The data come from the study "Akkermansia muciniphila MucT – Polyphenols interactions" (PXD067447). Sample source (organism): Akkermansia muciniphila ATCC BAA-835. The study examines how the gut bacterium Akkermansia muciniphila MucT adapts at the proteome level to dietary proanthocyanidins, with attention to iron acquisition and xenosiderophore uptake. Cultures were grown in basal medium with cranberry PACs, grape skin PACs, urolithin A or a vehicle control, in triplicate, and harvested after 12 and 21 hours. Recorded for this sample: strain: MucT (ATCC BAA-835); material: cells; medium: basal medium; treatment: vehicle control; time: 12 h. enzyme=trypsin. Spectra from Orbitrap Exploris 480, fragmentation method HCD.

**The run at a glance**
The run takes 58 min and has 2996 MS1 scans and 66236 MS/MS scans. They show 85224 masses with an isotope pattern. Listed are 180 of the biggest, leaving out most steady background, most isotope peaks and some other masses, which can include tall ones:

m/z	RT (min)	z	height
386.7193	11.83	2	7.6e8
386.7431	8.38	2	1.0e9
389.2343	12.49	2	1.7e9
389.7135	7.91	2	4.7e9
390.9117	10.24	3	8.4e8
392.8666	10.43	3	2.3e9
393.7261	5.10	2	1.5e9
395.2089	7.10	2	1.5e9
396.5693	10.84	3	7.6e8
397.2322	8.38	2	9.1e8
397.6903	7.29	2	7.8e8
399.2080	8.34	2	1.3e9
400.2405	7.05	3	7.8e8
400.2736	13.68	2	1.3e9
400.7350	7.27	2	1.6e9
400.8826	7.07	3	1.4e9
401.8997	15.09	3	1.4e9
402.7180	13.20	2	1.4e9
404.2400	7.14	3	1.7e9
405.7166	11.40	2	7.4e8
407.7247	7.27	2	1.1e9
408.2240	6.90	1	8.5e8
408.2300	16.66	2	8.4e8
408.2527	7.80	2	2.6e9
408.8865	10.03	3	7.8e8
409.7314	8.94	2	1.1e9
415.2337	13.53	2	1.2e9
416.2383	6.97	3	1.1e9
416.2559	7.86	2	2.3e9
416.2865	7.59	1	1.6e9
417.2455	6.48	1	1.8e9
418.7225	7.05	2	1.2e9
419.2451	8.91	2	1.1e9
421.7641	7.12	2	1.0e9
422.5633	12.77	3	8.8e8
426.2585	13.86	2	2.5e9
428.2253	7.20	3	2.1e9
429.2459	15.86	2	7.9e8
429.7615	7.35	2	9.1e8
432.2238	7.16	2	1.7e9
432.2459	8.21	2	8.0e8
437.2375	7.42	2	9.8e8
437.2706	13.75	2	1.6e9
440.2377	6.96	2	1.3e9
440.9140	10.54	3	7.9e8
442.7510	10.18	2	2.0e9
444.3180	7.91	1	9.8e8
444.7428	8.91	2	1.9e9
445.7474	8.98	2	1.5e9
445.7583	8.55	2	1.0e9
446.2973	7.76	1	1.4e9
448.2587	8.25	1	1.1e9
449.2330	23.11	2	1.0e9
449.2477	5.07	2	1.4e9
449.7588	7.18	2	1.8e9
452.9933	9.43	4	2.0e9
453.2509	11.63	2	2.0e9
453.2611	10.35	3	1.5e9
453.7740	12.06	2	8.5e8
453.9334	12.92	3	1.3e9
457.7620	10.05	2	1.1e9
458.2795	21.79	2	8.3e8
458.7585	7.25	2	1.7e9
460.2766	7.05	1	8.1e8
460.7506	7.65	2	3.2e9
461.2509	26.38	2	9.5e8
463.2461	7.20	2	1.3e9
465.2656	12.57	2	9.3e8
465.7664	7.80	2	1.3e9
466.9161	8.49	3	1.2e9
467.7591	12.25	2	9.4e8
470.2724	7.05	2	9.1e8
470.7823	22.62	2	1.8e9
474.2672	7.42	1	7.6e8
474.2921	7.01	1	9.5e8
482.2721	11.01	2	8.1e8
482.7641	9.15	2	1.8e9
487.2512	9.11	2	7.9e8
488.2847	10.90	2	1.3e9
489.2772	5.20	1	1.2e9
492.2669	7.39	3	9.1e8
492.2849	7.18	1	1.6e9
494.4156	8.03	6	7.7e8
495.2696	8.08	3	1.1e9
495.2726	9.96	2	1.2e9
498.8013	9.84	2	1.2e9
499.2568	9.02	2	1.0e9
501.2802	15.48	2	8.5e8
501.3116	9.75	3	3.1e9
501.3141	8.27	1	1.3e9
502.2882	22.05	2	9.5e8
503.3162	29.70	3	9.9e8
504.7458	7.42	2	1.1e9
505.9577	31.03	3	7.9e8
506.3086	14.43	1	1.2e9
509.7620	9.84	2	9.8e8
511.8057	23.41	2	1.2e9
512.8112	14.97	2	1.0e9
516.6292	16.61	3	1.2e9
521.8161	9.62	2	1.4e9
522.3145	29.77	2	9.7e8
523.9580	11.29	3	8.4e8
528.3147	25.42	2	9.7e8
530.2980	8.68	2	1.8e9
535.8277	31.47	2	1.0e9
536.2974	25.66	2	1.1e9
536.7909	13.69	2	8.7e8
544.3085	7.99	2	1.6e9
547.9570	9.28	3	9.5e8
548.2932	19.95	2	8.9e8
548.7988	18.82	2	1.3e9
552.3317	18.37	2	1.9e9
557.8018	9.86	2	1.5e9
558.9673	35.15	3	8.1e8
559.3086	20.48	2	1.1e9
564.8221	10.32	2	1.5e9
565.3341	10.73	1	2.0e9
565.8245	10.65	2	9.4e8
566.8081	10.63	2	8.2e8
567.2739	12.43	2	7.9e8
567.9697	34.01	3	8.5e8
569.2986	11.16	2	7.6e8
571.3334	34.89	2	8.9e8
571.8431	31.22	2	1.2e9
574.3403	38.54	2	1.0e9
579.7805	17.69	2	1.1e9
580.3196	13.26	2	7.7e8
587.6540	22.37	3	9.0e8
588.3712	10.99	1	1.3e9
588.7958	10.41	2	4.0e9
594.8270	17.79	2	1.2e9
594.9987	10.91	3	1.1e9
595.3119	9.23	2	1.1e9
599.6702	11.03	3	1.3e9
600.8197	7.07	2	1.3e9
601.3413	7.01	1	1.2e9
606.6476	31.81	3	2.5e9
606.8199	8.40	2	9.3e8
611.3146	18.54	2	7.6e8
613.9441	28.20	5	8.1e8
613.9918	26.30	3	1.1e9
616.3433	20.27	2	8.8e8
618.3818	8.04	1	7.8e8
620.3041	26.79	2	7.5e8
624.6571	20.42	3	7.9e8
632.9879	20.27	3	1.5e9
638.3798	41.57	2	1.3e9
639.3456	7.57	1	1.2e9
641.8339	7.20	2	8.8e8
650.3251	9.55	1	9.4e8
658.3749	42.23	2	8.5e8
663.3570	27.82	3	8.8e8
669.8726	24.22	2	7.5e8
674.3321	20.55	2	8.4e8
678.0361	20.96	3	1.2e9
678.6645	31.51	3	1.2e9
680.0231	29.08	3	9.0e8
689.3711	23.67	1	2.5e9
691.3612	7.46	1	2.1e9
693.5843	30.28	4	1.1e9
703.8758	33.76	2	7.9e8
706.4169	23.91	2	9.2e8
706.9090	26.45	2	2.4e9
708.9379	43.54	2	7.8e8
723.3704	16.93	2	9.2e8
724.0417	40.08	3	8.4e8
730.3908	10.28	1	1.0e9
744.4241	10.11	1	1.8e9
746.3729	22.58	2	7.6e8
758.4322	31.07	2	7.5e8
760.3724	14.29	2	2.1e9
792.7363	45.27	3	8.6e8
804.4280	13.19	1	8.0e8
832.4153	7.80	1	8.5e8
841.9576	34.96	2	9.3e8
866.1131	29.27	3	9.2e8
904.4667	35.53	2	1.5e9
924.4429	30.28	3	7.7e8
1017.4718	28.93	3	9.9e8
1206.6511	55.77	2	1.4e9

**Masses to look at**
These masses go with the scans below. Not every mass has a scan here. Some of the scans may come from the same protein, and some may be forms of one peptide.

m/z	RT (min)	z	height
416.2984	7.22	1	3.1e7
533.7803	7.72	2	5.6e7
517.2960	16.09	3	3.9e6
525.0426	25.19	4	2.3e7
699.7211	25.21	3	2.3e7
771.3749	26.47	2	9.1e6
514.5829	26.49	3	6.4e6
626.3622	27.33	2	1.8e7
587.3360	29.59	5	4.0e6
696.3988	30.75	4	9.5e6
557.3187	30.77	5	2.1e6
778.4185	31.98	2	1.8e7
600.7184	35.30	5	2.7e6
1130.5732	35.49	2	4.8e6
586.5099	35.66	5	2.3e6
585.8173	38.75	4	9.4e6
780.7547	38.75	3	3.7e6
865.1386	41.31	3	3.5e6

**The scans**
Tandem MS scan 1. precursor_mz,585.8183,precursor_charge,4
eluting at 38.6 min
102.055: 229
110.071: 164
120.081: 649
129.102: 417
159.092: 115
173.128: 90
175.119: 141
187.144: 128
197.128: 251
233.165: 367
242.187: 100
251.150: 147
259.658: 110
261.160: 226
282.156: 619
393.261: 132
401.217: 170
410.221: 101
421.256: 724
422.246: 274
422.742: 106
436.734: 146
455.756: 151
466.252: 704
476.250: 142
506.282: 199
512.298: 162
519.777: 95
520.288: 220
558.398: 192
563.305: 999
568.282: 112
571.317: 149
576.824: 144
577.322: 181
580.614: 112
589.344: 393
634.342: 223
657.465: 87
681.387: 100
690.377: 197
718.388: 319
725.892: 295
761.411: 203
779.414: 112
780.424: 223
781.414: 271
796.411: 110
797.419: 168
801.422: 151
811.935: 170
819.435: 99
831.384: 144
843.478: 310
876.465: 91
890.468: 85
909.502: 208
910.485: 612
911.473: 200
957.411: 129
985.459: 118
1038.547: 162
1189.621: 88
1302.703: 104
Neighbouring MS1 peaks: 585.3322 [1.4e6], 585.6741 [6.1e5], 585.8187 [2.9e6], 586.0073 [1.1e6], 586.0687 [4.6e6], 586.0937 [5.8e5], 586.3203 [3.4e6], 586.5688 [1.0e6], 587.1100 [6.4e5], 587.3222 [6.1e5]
Interpretation: HLGIPAETAAEVLKEFAPPGHR, probability 99%
From: UDP-N-acetylmuramoylalanine--D-glutamate ligase (murD, B2UPV8)
Fragment ions:
- Imm-E, 102.06
- Imm-H, 110.07
- Imm-F, 120.08
- y1, 175.12
- int. LK, 242.19
- b2, 251.15
- b5(2+), 259.66
- y5(2+), 282.16
- a4, 393.26
- b8-H2O(2+), 401.22
- b8(2+), 410.22
- b4, 421.26
- b9-H2O(2+), 436.73
- y4, 466.25
- int. KEFA, 476.25
- y9(2+), 519.78
- y5, 563.31
- b6, 589.34
- y6, 634.34
- y12(2+), 690.38
- b7, 718.39
- y13(2+), 725.89
- y14(2+), 761.41
- b15(2+), 780.42
- y7, 781.41
- b8-H2O, 801.42
- y15(2+), 811.94
- b8, 819.44
- b9, 890.47
- y9, 1038.55
- b12, 1189.62
- b13, 1302.70

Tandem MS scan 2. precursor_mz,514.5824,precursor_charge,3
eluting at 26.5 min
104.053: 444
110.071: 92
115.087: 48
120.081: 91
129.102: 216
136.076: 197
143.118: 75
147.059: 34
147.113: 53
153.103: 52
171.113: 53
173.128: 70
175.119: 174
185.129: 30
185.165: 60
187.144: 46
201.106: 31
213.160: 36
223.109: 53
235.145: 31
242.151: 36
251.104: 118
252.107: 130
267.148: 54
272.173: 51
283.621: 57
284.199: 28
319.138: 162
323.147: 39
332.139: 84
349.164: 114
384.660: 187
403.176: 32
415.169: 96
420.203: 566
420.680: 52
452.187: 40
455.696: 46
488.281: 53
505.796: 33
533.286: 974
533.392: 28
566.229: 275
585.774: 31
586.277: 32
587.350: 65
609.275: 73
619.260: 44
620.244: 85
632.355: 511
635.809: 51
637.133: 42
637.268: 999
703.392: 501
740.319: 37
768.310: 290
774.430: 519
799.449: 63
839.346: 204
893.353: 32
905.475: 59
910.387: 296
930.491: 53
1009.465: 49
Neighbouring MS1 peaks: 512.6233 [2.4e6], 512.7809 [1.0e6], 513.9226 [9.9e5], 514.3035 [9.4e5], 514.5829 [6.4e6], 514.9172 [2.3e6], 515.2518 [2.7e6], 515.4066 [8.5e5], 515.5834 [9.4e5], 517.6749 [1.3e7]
Interpretation: HNAENAMAAVLAC[Propionamide]R, probability 90%
From: UDP-N-acetylmuramoylalanine--D-glutamate ligase (murD, B2UPV8)
Fragment ions:
- Imm-M, 104.05
- Imm-H, 110.07
- int. AV-CO, 143.12
- int. AV, 171.11
- y1, 175.12
- int. LA, 185.13
- int. VL-CO, 185.17
- int. VL, 213.16
- int. AAV, 242.15
- b2, 252.11
- y4(2+), 267.15
- b5(2+), 283.62
- int. AVL, 284.20
- b6(2+), 319.14
- b3, 323.15
- y2-NH3, 332.14
- y2, 349.16
- b7(2+), 384.66
- y3-NH3, 403.18
- y3, 420.20
- b4, 452.19
- b9(2+), 455.70
- y4, 533.29
- b5, 566.23
- a6, 609.28
- b6-H2O, 619.26
- b6-NH3, 620.24
- y5, 632.36
- b6, 637.27
- y6, 703.39
- a7, 740.32
- b7, 768.31
- y7, 774.43
- b8, 839.35
- b9-NH3, 893.35
- y8, 905.48
- b9, 910.39

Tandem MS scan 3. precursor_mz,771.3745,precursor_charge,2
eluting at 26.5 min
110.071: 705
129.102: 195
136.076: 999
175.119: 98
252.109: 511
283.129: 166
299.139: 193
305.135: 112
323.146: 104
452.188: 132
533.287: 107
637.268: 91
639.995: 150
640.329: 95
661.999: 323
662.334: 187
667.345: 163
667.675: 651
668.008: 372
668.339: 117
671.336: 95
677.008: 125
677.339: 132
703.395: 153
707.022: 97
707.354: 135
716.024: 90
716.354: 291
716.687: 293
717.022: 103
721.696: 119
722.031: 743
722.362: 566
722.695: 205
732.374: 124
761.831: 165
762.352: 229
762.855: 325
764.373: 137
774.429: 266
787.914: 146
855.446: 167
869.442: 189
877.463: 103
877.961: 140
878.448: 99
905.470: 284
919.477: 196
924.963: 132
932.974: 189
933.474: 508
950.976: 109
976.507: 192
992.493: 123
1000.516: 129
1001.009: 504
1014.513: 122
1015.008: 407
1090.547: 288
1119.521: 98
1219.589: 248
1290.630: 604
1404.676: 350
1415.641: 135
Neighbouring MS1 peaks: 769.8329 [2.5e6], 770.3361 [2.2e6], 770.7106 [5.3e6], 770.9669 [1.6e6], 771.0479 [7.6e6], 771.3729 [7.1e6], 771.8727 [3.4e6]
Same neutral mass as scan 2, at another charge and at about the same time. Recurring here: that scan's b3, b4, b6, y1, y4, y6, y7 and y8.
Interpretation: HNAENAMAAVLAC[Propionamide]R, probability 70% / another sequence or form, probability 30%
From: UDP-N-acetylmuramoylalanine--D-glutamate ligase (murD, B2UPV8), if the peptide is right
Fragment ions:
- Imm-H, 110.07
- y1, 175.12
- b2, 252.11
- b3-H2O, 305.14
- b3, 323.15
- b4, 452.19
- y4, 533.29
- b6, 637.27
- y6, 703.40
- precursor-NH3(2+), 762.86
- y7, 774.43
- y8, 905.47
- y9, 976.51
- y10, 1090.55
- y11, 1219.59
- y12, 1290.63
- y13, 1404.68

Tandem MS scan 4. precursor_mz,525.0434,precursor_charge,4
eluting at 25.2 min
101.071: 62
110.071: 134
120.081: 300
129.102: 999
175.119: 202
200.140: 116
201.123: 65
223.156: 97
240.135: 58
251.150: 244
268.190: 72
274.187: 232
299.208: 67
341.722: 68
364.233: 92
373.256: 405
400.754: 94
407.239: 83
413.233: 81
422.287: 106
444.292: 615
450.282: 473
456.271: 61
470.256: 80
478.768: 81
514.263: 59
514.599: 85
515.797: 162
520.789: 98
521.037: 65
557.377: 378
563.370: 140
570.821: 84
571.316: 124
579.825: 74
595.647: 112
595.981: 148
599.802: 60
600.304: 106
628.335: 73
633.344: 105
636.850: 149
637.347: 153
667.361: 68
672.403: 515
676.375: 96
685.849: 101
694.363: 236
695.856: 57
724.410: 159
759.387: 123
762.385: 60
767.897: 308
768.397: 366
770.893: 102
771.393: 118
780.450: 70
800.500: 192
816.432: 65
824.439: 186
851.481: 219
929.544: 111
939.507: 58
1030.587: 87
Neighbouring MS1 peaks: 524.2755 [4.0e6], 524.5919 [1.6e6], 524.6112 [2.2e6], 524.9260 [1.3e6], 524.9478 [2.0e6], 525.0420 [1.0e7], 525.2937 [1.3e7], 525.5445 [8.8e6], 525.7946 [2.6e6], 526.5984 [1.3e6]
Interpretation: AKLHIFDNQTEKDLAVVR, probability 99%
From: UDP-N-acetylmuramoylalanine--D-glutamate ligase (murD, B2UPV8)
Fragment ions:
- Imm-Q, 101.07
- Imm-H, 110.07
- Imm-F, 120.08
- y1, 175.12
- b2, 200.14
- int. LH-CO, 223.16
- int. LH, 251.15
- y2, 274.19
- int. LHI, 364.23
- y3, 373.26
- y7(2+), 400.75
- b7(2+), 413.23
- a4, 422.29
- y4, 444.29
- b4, 450.28
- y8-H2O(2+), 456.27
- b8(2+), 470.26
- b13(3+), 514.26
- b13(3+) isotope, 514.60
- y9(2+), 515.80
- precursor-NH3(4+), 520.79
- precursor-NH3(4+) isotope, 521.04
- y5, 557.38
- b5, 563.37
- y10-H2O(2+), 570.82
- y10-NH3(2+), 571.32
- y10(2+), 579.83
- y15(3+), 595.65
- y15(3+) isotope, 595.98
- y11-NH3(2+), 628.34
- y16(3+), 633.34
- y11(2+), 636.85
- y11(2+) isotope, 637.35
- y6, 672.40
- y12-NH3(2+), 685.85
- y12(2+), 694.36
- y13-NH3(2+), 759.39
- b13-NH3(2+), 762.39
- y13(2+), 767.90
- y13(2+) isotope, 768.40
- b13(2+), 770.89
- b13(2+) isotope, 771.39
- y7, 800.50
- y14(2+), 824.44
- y8, 929.54
- b8, 939.51
- y9, 1030.59

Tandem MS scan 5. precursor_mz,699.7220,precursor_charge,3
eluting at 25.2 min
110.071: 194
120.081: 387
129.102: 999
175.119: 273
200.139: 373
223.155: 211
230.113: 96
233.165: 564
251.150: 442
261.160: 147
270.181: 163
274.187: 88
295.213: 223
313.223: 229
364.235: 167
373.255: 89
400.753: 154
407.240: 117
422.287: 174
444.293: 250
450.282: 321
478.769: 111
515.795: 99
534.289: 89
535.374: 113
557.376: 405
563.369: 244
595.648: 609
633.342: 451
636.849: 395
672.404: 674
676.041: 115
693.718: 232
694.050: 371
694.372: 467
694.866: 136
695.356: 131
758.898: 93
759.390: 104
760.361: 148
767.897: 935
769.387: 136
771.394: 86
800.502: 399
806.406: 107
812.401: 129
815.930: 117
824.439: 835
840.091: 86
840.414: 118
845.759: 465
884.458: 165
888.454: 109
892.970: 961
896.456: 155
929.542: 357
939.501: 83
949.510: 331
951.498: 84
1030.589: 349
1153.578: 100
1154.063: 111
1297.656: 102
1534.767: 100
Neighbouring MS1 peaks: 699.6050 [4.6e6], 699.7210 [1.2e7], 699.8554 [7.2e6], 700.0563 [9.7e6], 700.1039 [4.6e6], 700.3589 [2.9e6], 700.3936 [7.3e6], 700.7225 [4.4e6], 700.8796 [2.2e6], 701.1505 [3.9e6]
Same neutral mass as scan 4, in a different charge state and at about the same time. The peaks in common include that scan's y8, y9, y9(2+), y11(2+), y13(2+), y14(2+), y15(3+) and y16(3+).
Interpretation: AKLHIFDNQTEKDLAVVR, probability 99%
From: UDP-N-acetylmuramoylalanine--D-glutamate ligase (murD, B2UPV8)
Fragment ions:
- Imm-H, 110.07
- Imm-F, 120.08
- y1, 175.12
- b2, 200.14
- int. LH-CO, 223.16
- int. QT, 230.11
- int. IF-CO, 233.17
- int. LH, 251.15
- int. IF, 261.16
- int. AVV, 270.18
- y2, 274.19
- b3-H2O, 295.21
- b3, 313.22
- int. LHI, 364.24
- y3, 373.26
- y7(2+), 400.75
- a4, 422.29
- y4, 444.29
- b4, 450.28
- y9(2+), 515.80
- b9(2+), 534.29
- a5, 535.37
- y5, 557.38
- b5, 563.37
- y15(3+), 595.65
- y16(3+), 633.34
- y11(2+), 636.85
- y6, 672.40
- y17(3+), 676.04
- precursor-H2O(3+), 693.72
- precursor-NH3(3+), 694.05
- y13-H2O(2+), 758.90
- y13-NH3(2+), 759.39
- y13(2+), 767.90
- y7, 800.50
- y14-NH3(2+), 815.93
- y14(2+), 824.44
- y15-NH3(2+), 884.46
- y15(2+), 892.97
- y8, 929.54
- b8, 939.50
- y16(2+), 949.51
- y9, 1030.59
- b11, 1297.66

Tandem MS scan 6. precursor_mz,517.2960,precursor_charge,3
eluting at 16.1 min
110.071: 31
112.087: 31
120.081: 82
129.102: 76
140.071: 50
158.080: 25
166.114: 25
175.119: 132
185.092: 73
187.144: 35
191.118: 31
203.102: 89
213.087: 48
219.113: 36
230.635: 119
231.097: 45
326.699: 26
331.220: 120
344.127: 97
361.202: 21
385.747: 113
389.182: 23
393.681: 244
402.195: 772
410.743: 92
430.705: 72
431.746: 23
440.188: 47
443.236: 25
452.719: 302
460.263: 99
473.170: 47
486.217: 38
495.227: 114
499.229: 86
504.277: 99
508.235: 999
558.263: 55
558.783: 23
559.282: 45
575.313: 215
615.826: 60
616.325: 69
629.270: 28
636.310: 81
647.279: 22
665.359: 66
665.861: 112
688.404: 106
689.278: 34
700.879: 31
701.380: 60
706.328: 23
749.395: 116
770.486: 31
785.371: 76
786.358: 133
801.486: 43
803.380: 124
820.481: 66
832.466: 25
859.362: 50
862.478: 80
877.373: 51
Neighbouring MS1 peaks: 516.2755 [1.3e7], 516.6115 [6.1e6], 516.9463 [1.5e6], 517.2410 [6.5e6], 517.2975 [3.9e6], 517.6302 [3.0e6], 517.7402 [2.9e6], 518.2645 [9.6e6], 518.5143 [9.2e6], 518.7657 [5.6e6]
Interpretation: SQHSPVILIAGGKDK, probability 90%
From: UDP-N-acetylmuramoylalanine--D-glutamate ligase (murD, B2UPV8)
Fragment ions:
- Imm-H, 110.07
- y1-H2O, 129.10
- b8(2+), 431.75
- b4, 440.19
- y5, 504.28
- y6, 575.31
- b6, 636.31
- y7, 688.40
- b7, 749.40
- y8, 801.49
- b8, 862.48

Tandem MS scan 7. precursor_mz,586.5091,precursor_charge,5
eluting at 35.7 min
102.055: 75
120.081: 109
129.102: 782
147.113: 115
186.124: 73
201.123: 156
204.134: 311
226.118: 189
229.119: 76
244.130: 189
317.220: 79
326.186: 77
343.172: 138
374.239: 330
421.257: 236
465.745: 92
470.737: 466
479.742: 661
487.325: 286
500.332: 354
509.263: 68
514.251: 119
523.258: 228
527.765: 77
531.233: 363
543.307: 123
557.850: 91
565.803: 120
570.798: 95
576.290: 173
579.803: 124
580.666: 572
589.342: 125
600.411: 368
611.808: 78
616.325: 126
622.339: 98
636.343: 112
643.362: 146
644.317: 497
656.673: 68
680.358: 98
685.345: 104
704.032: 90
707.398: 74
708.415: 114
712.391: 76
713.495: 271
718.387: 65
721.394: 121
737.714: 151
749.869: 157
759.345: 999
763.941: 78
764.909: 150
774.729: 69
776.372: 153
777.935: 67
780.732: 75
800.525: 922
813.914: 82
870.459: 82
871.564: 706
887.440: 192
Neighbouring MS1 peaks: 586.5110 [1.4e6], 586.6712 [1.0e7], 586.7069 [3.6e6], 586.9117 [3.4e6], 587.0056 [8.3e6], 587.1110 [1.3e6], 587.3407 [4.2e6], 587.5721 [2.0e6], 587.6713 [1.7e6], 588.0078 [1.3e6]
Compared with scan 1, the neutral mass is about 588.27 Da heavier. Recurring here: scan 1's b4, b6 and b7. Shifted by that mass, divided by the ion's charge: scan 1's y5(2+) to 576.29 (y10(2+) here), y9(2+) to 813.91 (y14(2+) here).
Interpretation: HLGIPAETAAEVLKEFAPPGHRCETVR, probability 99%
From: UDP-N-acetylmuramoylalanine--D-glutamate ligase (murD, B2UPV8)
Fragment ions:
- Imm-E, 102.06
- Imm-F, 120.08
- y4-NH3(2+), 244.13
- b4, 421.26
- y9(2+), 527.77
- y10(2+), 576.29
- b6, 589.34
- y11(2+), 611.81
- y17(3+), 656.67
- y18(3+), 680.36
- y12(2+), 685.35
- y19(3+), 704.03
- b14-NH3(2+), 707.40
- b7, 718.39
- y20(3+), 737.71
- y13(2+), 749.87
- y21(3+), 780.73
- y14(2+), 813.91
- y15(2+), 870.46
Likely also present: RADGMLDKASILLGLGK (3+), giving y1 147.11, y2 204.13, y3 317.22, b3 343.17, y4 374.24, y5 487.33, b5 531.23, y6 600.41, b6 644.32, y7 713.50, b7 759.35, y8 800.53, y9 871.56, b8 887.44

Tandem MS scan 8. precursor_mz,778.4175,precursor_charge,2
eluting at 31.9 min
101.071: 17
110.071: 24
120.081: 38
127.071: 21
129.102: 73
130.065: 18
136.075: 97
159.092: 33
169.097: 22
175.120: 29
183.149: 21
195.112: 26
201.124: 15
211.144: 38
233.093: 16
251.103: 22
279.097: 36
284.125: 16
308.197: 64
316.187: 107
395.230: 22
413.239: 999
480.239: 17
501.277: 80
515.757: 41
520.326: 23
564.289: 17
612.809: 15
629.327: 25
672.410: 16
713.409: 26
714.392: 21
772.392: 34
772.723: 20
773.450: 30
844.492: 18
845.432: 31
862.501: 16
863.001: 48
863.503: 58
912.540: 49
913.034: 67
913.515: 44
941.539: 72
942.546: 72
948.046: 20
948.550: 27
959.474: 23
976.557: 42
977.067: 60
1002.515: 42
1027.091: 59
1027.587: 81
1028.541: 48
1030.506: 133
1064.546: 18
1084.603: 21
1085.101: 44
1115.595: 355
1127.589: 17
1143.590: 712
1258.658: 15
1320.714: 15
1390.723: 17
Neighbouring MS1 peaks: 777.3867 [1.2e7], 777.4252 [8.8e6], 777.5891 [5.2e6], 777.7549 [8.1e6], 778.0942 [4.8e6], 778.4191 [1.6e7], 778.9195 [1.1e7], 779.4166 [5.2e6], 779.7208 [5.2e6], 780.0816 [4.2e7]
Interpretation: GQAFRDAVNALPPLS, probability 90%
From: UDP-N-acetylmuramoylalanine--D-glutamate ligase (murD, B2UPV8)
Fragment ions:
- Imm-Q, 101.07
- Imm-F, 120.08
- int. LP-CO, 183.15
- int. PP, 195.11
- y2-H2O, 201.12
- int. LP, 211.14
- int. LPP, 308.20
- y3, 316.19
- y4-H2O, 395.23
- y4, 413.24
- b9(2+), 480.24
- b10(2+), 515.76
- b8, 845.43
- y9-H2O, 863.50
- b9, 959.47
- a10, 1002.52
- b10, 1030.51
- a11, 1115.60
- b11, 1143.59

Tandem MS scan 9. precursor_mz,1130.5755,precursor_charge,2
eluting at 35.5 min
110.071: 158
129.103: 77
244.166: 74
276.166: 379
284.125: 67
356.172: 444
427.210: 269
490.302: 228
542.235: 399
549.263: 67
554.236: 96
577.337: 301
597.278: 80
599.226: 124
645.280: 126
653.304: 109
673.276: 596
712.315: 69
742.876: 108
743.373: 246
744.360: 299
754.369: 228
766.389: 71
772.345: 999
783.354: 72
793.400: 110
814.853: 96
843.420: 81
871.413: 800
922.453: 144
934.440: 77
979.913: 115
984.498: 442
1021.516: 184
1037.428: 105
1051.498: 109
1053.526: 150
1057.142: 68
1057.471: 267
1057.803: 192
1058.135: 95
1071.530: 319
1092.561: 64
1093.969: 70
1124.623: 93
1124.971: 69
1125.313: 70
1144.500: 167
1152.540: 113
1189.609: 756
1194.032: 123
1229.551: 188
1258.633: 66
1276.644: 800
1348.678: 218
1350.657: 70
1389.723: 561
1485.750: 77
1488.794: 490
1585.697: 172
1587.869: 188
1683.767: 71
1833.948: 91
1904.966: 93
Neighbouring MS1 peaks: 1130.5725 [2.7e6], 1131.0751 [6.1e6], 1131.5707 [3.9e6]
Interpretation: AFHADMVVISPGIETDSPFVK, probability 99%
From: UDP-N-acetylmuramoylalanine--D-glutamate ligase (murD, B2UPV8)
Fragment ions:
- Imm-H, 110.07
- y1-H2O, 129.10
- b3, 356.17
- b4, 427.21
- y4, 490.30
- b5, 542.24
- y5, 577.34
- a6, 645.28
- b6, 673.28
- b7, 772.35
- a8, 843.42
- b8, 871.41
- y8, 922.45
- b18(2+), 934.44
- b9, 984.50
- y19(2+), 1021.52
- b10-H2O, 1053.53
- b10, 1071.53
- y10, 1092.56
- y11, 1189.61
- y12-H2O, 1258.63
- y12, 1276.64
- y13, 1389.72
- y14, 1488.79
- y15, 1587.87
- y18, 1904.97

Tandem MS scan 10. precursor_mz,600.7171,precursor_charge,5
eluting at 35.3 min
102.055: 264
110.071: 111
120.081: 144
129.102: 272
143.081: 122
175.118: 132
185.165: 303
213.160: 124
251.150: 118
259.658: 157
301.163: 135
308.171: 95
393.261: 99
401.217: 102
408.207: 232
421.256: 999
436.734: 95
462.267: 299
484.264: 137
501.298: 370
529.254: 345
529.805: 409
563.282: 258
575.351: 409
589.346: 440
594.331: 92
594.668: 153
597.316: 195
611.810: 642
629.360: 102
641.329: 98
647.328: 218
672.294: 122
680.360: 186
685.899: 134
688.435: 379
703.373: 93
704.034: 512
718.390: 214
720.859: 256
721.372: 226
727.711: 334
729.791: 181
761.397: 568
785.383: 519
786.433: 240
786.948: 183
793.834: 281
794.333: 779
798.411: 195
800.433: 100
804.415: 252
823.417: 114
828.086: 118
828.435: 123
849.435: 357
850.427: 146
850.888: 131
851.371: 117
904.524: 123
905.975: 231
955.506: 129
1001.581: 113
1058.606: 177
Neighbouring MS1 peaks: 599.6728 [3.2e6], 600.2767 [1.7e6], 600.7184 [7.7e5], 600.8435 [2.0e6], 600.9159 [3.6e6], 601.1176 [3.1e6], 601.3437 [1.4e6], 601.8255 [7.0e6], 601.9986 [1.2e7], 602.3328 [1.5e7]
Compared with scan 7, the neutral mass is about 71.04 Da heavier. The peaks in common include scan 7's b4, b6 and b7. Moved by the same mass, divided by the ion's charge: that scan's y9(2+) to 563.28, y10(2+) to 611.81, y11(2+) to 647.33, y12(2+) to 720.86, y13(2+) to 785.38.
Interpretation: HLGIPAETAAEVLKEFAPPGHRC[Propionamide]ETVR, probability 65% / another sequence or form, probability 35%
From: UDP-N-acetylmuramoylalanine--D-glutamate ligase (murD, B2UPV8), if the peptide is right
Fragment ions:
- Imm-E, 102.06
- Imm-H, 110.07
- Imm-F, 120.08
- int. AA, 143.08
- y1, 175.12
- int. VL-CO, 185.17
- int. VL, 213.16
- b2, 251.15
- b5(2+), 259.66
- b3, 308.17
- a4, 393.26
- b8-H2O(2+), 401.22
- y10(3+), 408.21
- b4, 421.26
- b9-H2O(2+), 436.73
- y9(2+), 563.28
- b6, 589.35
- precursor-NH3(5+), 597.32
- y10(2+), 611.81
- y11(2+), 647.33
- y17(3+), 680.36
- y18(3+), 704.03
- b7, 718.39
- y12(2+), 720.86
- y19(3+), 727.71
- y20(3+), 761.40
- y13(2+), 785.38
- y21(3+), 804.42
- y22(3+), 828.09
- y14(2+), 849.44
- y15(2+), 905.98
- y16(2+), 955.51

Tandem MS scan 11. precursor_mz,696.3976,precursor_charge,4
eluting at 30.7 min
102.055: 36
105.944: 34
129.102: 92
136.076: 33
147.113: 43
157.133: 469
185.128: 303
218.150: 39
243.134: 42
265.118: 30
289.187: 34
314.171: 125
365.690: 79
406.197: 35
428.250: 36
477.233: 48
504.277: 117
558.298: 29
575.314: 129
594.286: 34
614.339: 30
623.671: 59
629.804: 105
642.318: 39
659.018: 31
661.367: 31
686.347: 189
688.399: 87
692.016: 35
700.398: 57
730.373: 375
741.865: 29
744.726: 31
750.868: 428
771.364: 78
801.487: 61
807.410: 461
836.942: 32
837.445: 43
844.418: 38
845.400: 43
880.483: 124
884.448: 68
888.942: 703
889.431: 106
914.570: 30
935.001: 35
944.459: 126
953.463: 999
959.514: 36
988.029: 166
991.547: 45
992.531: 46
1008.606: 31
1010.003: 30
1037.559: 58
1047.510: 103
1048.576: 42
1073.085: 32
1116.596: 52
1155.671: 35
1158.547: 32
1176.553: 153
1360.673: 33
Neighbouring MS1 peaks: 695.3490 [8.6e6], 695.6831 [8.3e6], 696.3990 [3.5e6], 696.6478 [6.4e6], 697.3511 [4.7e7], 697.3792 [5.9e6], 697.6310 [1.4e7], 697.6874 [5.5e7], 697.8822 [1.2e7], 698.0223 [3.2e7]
Compared with scan 6, the neutral mass is about 1232.70 Da heavier. Recurring here: that scan's y5, y6, y7 and y8.
Interpretation: ATNLHALEAALKSQHSPVILIAGGKDK, probability 90%
From: UDP-N-acetylmuramoylalanine--D-glutamate ligase (murD, B2UPV8)
Fragment ions:
- Imm-E, 102.06
- y1-H2O, 129.10
- y1, 147.11
- y5, 504.28
- b16(3+), 558.30
- y6, 575.31
- b18(3+), 623.67
- b19(3+), 661.37
- y7, 688.40
- y8, 801.49
- b16(2+), 836.94
- b16(2+) isotope, 837.45
- y9, 914.57
- b18(2+), 935.00
- b19(2+), 991.55
Likely also present: ALEYLEIARDADPESQAAK (3+), giving b2 185.13, y2 218.15, y3 289.19, b3 314.17, b4 477.23, y7 730.37, y8 845.40, b12 1360.67

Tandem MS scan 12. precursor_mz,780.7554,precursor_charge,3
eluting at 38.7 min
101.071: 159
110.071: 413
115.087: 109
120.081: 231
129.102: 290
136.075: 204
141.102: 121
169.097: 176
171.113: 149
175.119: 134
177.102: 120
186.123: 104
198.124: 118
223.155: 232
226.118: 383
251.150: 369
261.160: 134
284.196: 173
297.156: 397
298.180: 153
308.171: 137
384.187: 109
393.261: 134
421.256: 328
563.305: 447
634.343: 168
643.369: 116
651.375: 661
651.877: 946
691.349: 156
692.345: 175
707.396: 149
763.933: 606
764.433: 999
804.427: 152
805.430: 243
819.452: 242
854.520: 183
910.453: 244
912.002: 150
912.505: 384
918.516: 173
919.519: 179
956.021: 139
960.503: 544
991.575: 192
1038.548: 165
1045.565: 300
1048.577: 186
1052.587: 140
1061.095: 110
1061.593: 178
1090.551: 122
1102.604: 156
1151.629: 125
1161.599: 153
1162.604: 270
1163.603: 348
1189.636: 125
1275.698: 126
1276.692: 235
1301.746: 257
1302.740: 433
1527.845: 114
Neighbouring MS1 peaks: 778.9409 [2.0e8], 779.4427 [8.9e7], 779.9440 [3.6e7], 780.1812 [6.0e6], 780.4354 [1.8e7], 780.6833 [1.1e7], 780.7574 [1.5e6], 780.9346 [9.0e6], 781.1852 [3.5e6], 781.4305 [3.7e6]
Same neutral mass as scan 1, in a different charge state and at about the same time. Recurring here: that scan's b2, b4, y1, y5, y6 and y9.
Interpretation: HLGIPAETAAEVLKEFAPPGHR, probability 99%
From: UDP-N-acetylmuramoylalanine--D-glutamate ligase (murD, B2UPV8)
Fragment ions:
- Imm-H, 110.07
- Imm-F, 120.08
- y1, 175.12
- a2, 223.16
- b2, 251.15
- int. LGI, 284.20
- b3, 308.17
- a4, 393.26
- b4, 421.26
- y5, 563.31
- y6, 634.34
- b14-NH3(2+), 707.40
- y8, 910.45
- y18(2+), 960.50
- y9, 1038.55
- y20(2+), 1045.57
- b11, 1090.55
- y10, 1151.63

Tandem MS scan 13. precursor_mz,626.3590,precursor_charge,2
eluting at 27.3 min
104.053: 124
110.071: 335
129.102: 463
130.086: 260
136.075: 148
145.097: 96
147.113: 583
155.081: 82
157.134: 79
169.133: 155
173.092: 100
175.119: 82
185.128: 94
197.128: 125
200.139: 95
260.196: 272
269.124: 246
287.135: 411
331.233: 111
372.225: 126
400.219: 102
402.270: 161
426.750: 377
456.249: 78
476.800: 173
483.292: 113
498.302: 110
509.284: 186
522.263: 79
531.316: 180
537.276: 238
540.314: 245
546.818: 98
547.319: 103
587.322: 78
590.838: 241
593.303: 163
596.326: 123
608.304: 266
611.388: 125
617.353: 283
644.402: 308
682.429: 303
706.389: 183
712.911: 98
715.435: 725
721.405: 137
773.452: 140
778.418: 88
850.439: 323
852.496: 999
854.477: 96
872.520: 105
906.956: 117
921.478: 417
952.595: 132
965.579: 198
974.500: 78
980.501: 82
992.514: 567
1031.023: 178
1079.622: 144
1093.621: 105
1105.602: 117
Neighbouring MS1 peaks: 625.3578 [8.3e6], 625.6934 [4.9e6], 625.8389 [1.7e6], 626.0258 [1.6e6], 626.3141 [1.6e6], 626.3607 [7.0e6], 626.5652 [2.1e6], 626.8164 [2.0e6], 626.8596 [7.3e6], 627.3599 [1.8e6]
Interpretation: ATNLHALEAALK, probability 99%
From: UDP-N-acetylmuramoylalanine--D-glutamate ligase (murD, B2UPV8)
Fragment ions:
- Imm-H, 110.07
- y1-H2O, 129.10
- y1-NH3, 130.09
- a2, 145.10
- y1, 147.11
- b2-H2O, 155.08
- int. AL-CO, 157.13
- b2, 173.09
- int. AL, 185.13
- y2, 260.20
- b3-H2O, 269.12
- b3, 287.14
- y3, 331.23
- a4, 372.23
- b4, 400.22
- y4, 402.27
- y8(2+), 426.75
- y9(2+), 483.29
- a5, 509.28
- y5, 531.32
- b5, 537.28
- y10(2+), 540.31
- y11(2+), 590.84
- precursor-H2O(2+), 617.35
- y6, 644.40
- y7, 715.44
- b7, 721.41
- b8, 850.44
- y8, 852.50
- b9, 921.48
- y9, 965.58
- b10-H2O, 974.50
- b10, 992.51
- y10, 1079.62
- b11, 1105.60
Likely also present: DRLIIAIGPETQKDPTRPLQIK (4+), giving b4 498.30, b5 611.39, b6 682.43, y8 952.60

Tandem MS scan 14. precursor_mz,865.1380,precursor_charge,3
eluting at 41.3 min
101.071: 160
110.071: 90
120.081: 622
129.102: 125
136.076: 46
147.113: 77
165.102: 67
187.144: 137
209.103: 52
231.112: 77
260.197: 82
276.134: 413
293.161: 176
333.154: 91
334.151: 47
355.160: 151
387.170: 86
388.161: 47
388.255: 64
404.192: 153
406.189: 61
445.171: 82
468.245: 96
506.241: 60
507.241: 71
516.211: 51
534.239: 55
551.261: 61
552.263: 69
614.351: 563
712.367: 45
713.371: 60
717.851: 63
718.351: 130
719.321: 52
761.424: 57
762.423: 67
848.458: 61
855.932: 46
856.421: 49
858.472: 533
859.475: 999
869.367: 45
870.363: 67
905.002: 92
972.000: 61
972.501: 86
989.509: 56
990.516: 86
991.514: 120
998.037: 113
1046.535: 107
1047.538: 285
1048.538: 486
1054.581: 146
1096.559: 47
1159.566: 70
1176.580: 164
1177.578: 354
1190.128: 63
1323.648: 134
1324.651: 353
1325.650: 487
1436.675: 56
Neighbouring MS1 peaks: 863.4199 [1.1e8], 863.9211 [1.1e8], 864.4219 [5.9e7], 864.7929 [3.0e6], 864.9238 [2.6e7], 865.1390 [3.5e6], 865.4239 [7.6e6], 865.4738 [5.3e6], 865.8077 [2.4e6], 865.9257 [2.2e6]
Interpretation: TLDGVLWLNDSKATNLHALEAALK, probability 90%
From: UDP-N-acetylmuramoylalanine--D-glutamate ligase (murD, B2UPV8)
Fragment ions:
- Imm-H, 110.07
- y1-H2O, 129.10
- y1, 147.11
- a2, 187.14
- y2, 260.20
- b5-H2O, 468.25
- y16(2+), 848.46
- precursor-NH3(3+), 859.48
- y17(2+), 905.00
- y18-NH3(2+), 989.51
- y18(2+), 998.04
- y19(2+), 1054.58
- b20(2+), 1096.56
- y22(2+), 1190.13
- b12-NH3, 1325.65

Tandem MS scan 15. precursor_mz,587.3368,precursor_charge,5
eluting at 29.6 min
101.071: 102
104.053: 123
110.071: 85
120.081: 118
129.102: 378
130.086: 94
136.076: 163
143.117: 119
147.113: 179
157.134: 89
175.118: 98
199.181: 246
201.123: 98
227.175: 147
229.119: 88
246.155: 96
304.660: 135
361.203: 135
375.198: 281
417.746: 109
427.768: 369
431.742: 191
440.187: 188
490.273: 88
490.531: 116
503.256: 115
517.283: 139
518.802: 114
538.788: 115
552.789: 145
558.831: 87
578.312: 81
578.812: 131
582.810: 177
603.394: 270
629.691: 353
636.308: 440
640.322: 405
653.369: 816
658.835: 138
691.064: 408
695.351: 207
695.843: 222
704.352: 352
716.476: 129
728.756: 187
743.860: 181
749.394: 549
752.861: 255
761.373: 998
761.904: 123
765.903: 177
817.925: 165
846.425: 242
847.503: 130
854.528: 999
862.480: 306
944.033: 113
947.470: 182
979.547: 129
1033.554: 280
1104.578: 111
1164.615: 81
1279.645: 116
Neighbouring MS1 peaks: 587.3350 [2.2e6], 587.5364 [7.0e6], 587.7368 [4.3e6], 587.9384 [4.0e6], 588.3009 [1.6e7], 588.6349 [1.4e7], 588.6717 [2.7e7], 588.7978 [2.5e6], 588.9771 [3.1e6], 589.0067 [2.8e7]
Against scan 6, the neutral mass is about 1382.78 Da heavier. The peaks in common include that scan's b4, b6, b7, b8 and b8(2+).
Interpretation: SQHSPVILIAGGKDKGLDYVPLRPMLK, probability 90%
From: UDP-N-acetylmuramoylalanine--D-glutamate ligase (murD, B2UPV8)
Fragment ions:
- Imm-Q, 101.07
- Imm-M, 104.05
- Imm-H, 110.07
- y1-H2O, 129.10
- y1-NH3, 130.09
- Imm-Y, 136.08
- y1, 147.11
- int. IL-CO, 199.18
- int. LD-CO, 201.12
- int. IL, 227.18
- int. LD, 229.12
- b7(2+), 375.20
- y7(2+), 427.77
- b8(2+), 431.74
- b4, 440.19
- y9(2+), 558.83
- y17(3+), 629.69
- b6, 636.31
- y18(3+), 653.37
- y19(3+), 691.06
- y20(3+), 728.76
- b7, 749.39
- y7, 854.53
- b8, 862.48
- y17(2+), 944.03
- y18(2+), 979.55

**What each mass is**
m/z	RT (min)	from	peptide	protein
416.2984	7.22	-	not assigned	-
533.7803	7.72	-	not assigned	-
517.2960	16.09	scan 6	SQHSPVILIAGGKDK	murD
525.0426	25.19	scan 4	AKLHIFDNQTEKDLAVVR	murD
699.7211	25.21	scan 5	AKLHIFDNQTEKDLAVVR	murD
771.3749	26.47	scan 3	HNAENAMAAVLAC[Propionamide]R (uncertain)	murD, if the peptide is right
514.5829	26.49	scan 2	HNAENAMAAVLAC[Propionamide]R	murD
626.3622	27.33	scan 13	ATNLHALEAALK	murD
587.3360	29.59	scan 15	SQHSPVILIAGGKDKGLDYVPLRPMLK	murD
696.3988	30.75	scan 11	ATNLHALEAALKSQHSPVILIAGGKDK	murD
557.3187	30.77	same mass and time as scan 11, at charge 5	ATNLHALEAALKSQHSPVILIAGGKDK	murD
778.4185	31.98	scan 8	GQAFRDAVNALPPLS	murD
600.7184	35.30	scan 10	HLGIPAETAAEVLKEFAPPGHRC[Propionamide]ETVR (uncertain)	murD, if the peptide is right
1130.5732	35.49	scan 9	AFHADMVVISPGIETDSPFVK	murD
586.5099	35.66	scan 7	HLGIPAETAAEVLKEFAPPGHRCETVR	murD
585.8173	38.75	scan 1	HLGIPAETAAEVLKEFAPPGHR	murD
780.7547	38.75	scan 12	HLGIPAETAAEVLKEFAPPGHR	murD
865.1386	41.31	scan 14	TLDGVLWLNDSKATNLHALEAALK	murD

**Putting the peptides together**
- Scans 1, 2, 4, 5, 6, 7, 8, 9, 11, 12, 13, 14 and 15: 11 peptides of UDP-N-acetylmuramoylalanine--D-glutamate ligase (murD, B2UPV8). These scans cover residues 60-80, 196-213, 263-354 and 422-436 of its 436 residues. Scans 3 and 10 may belong here too.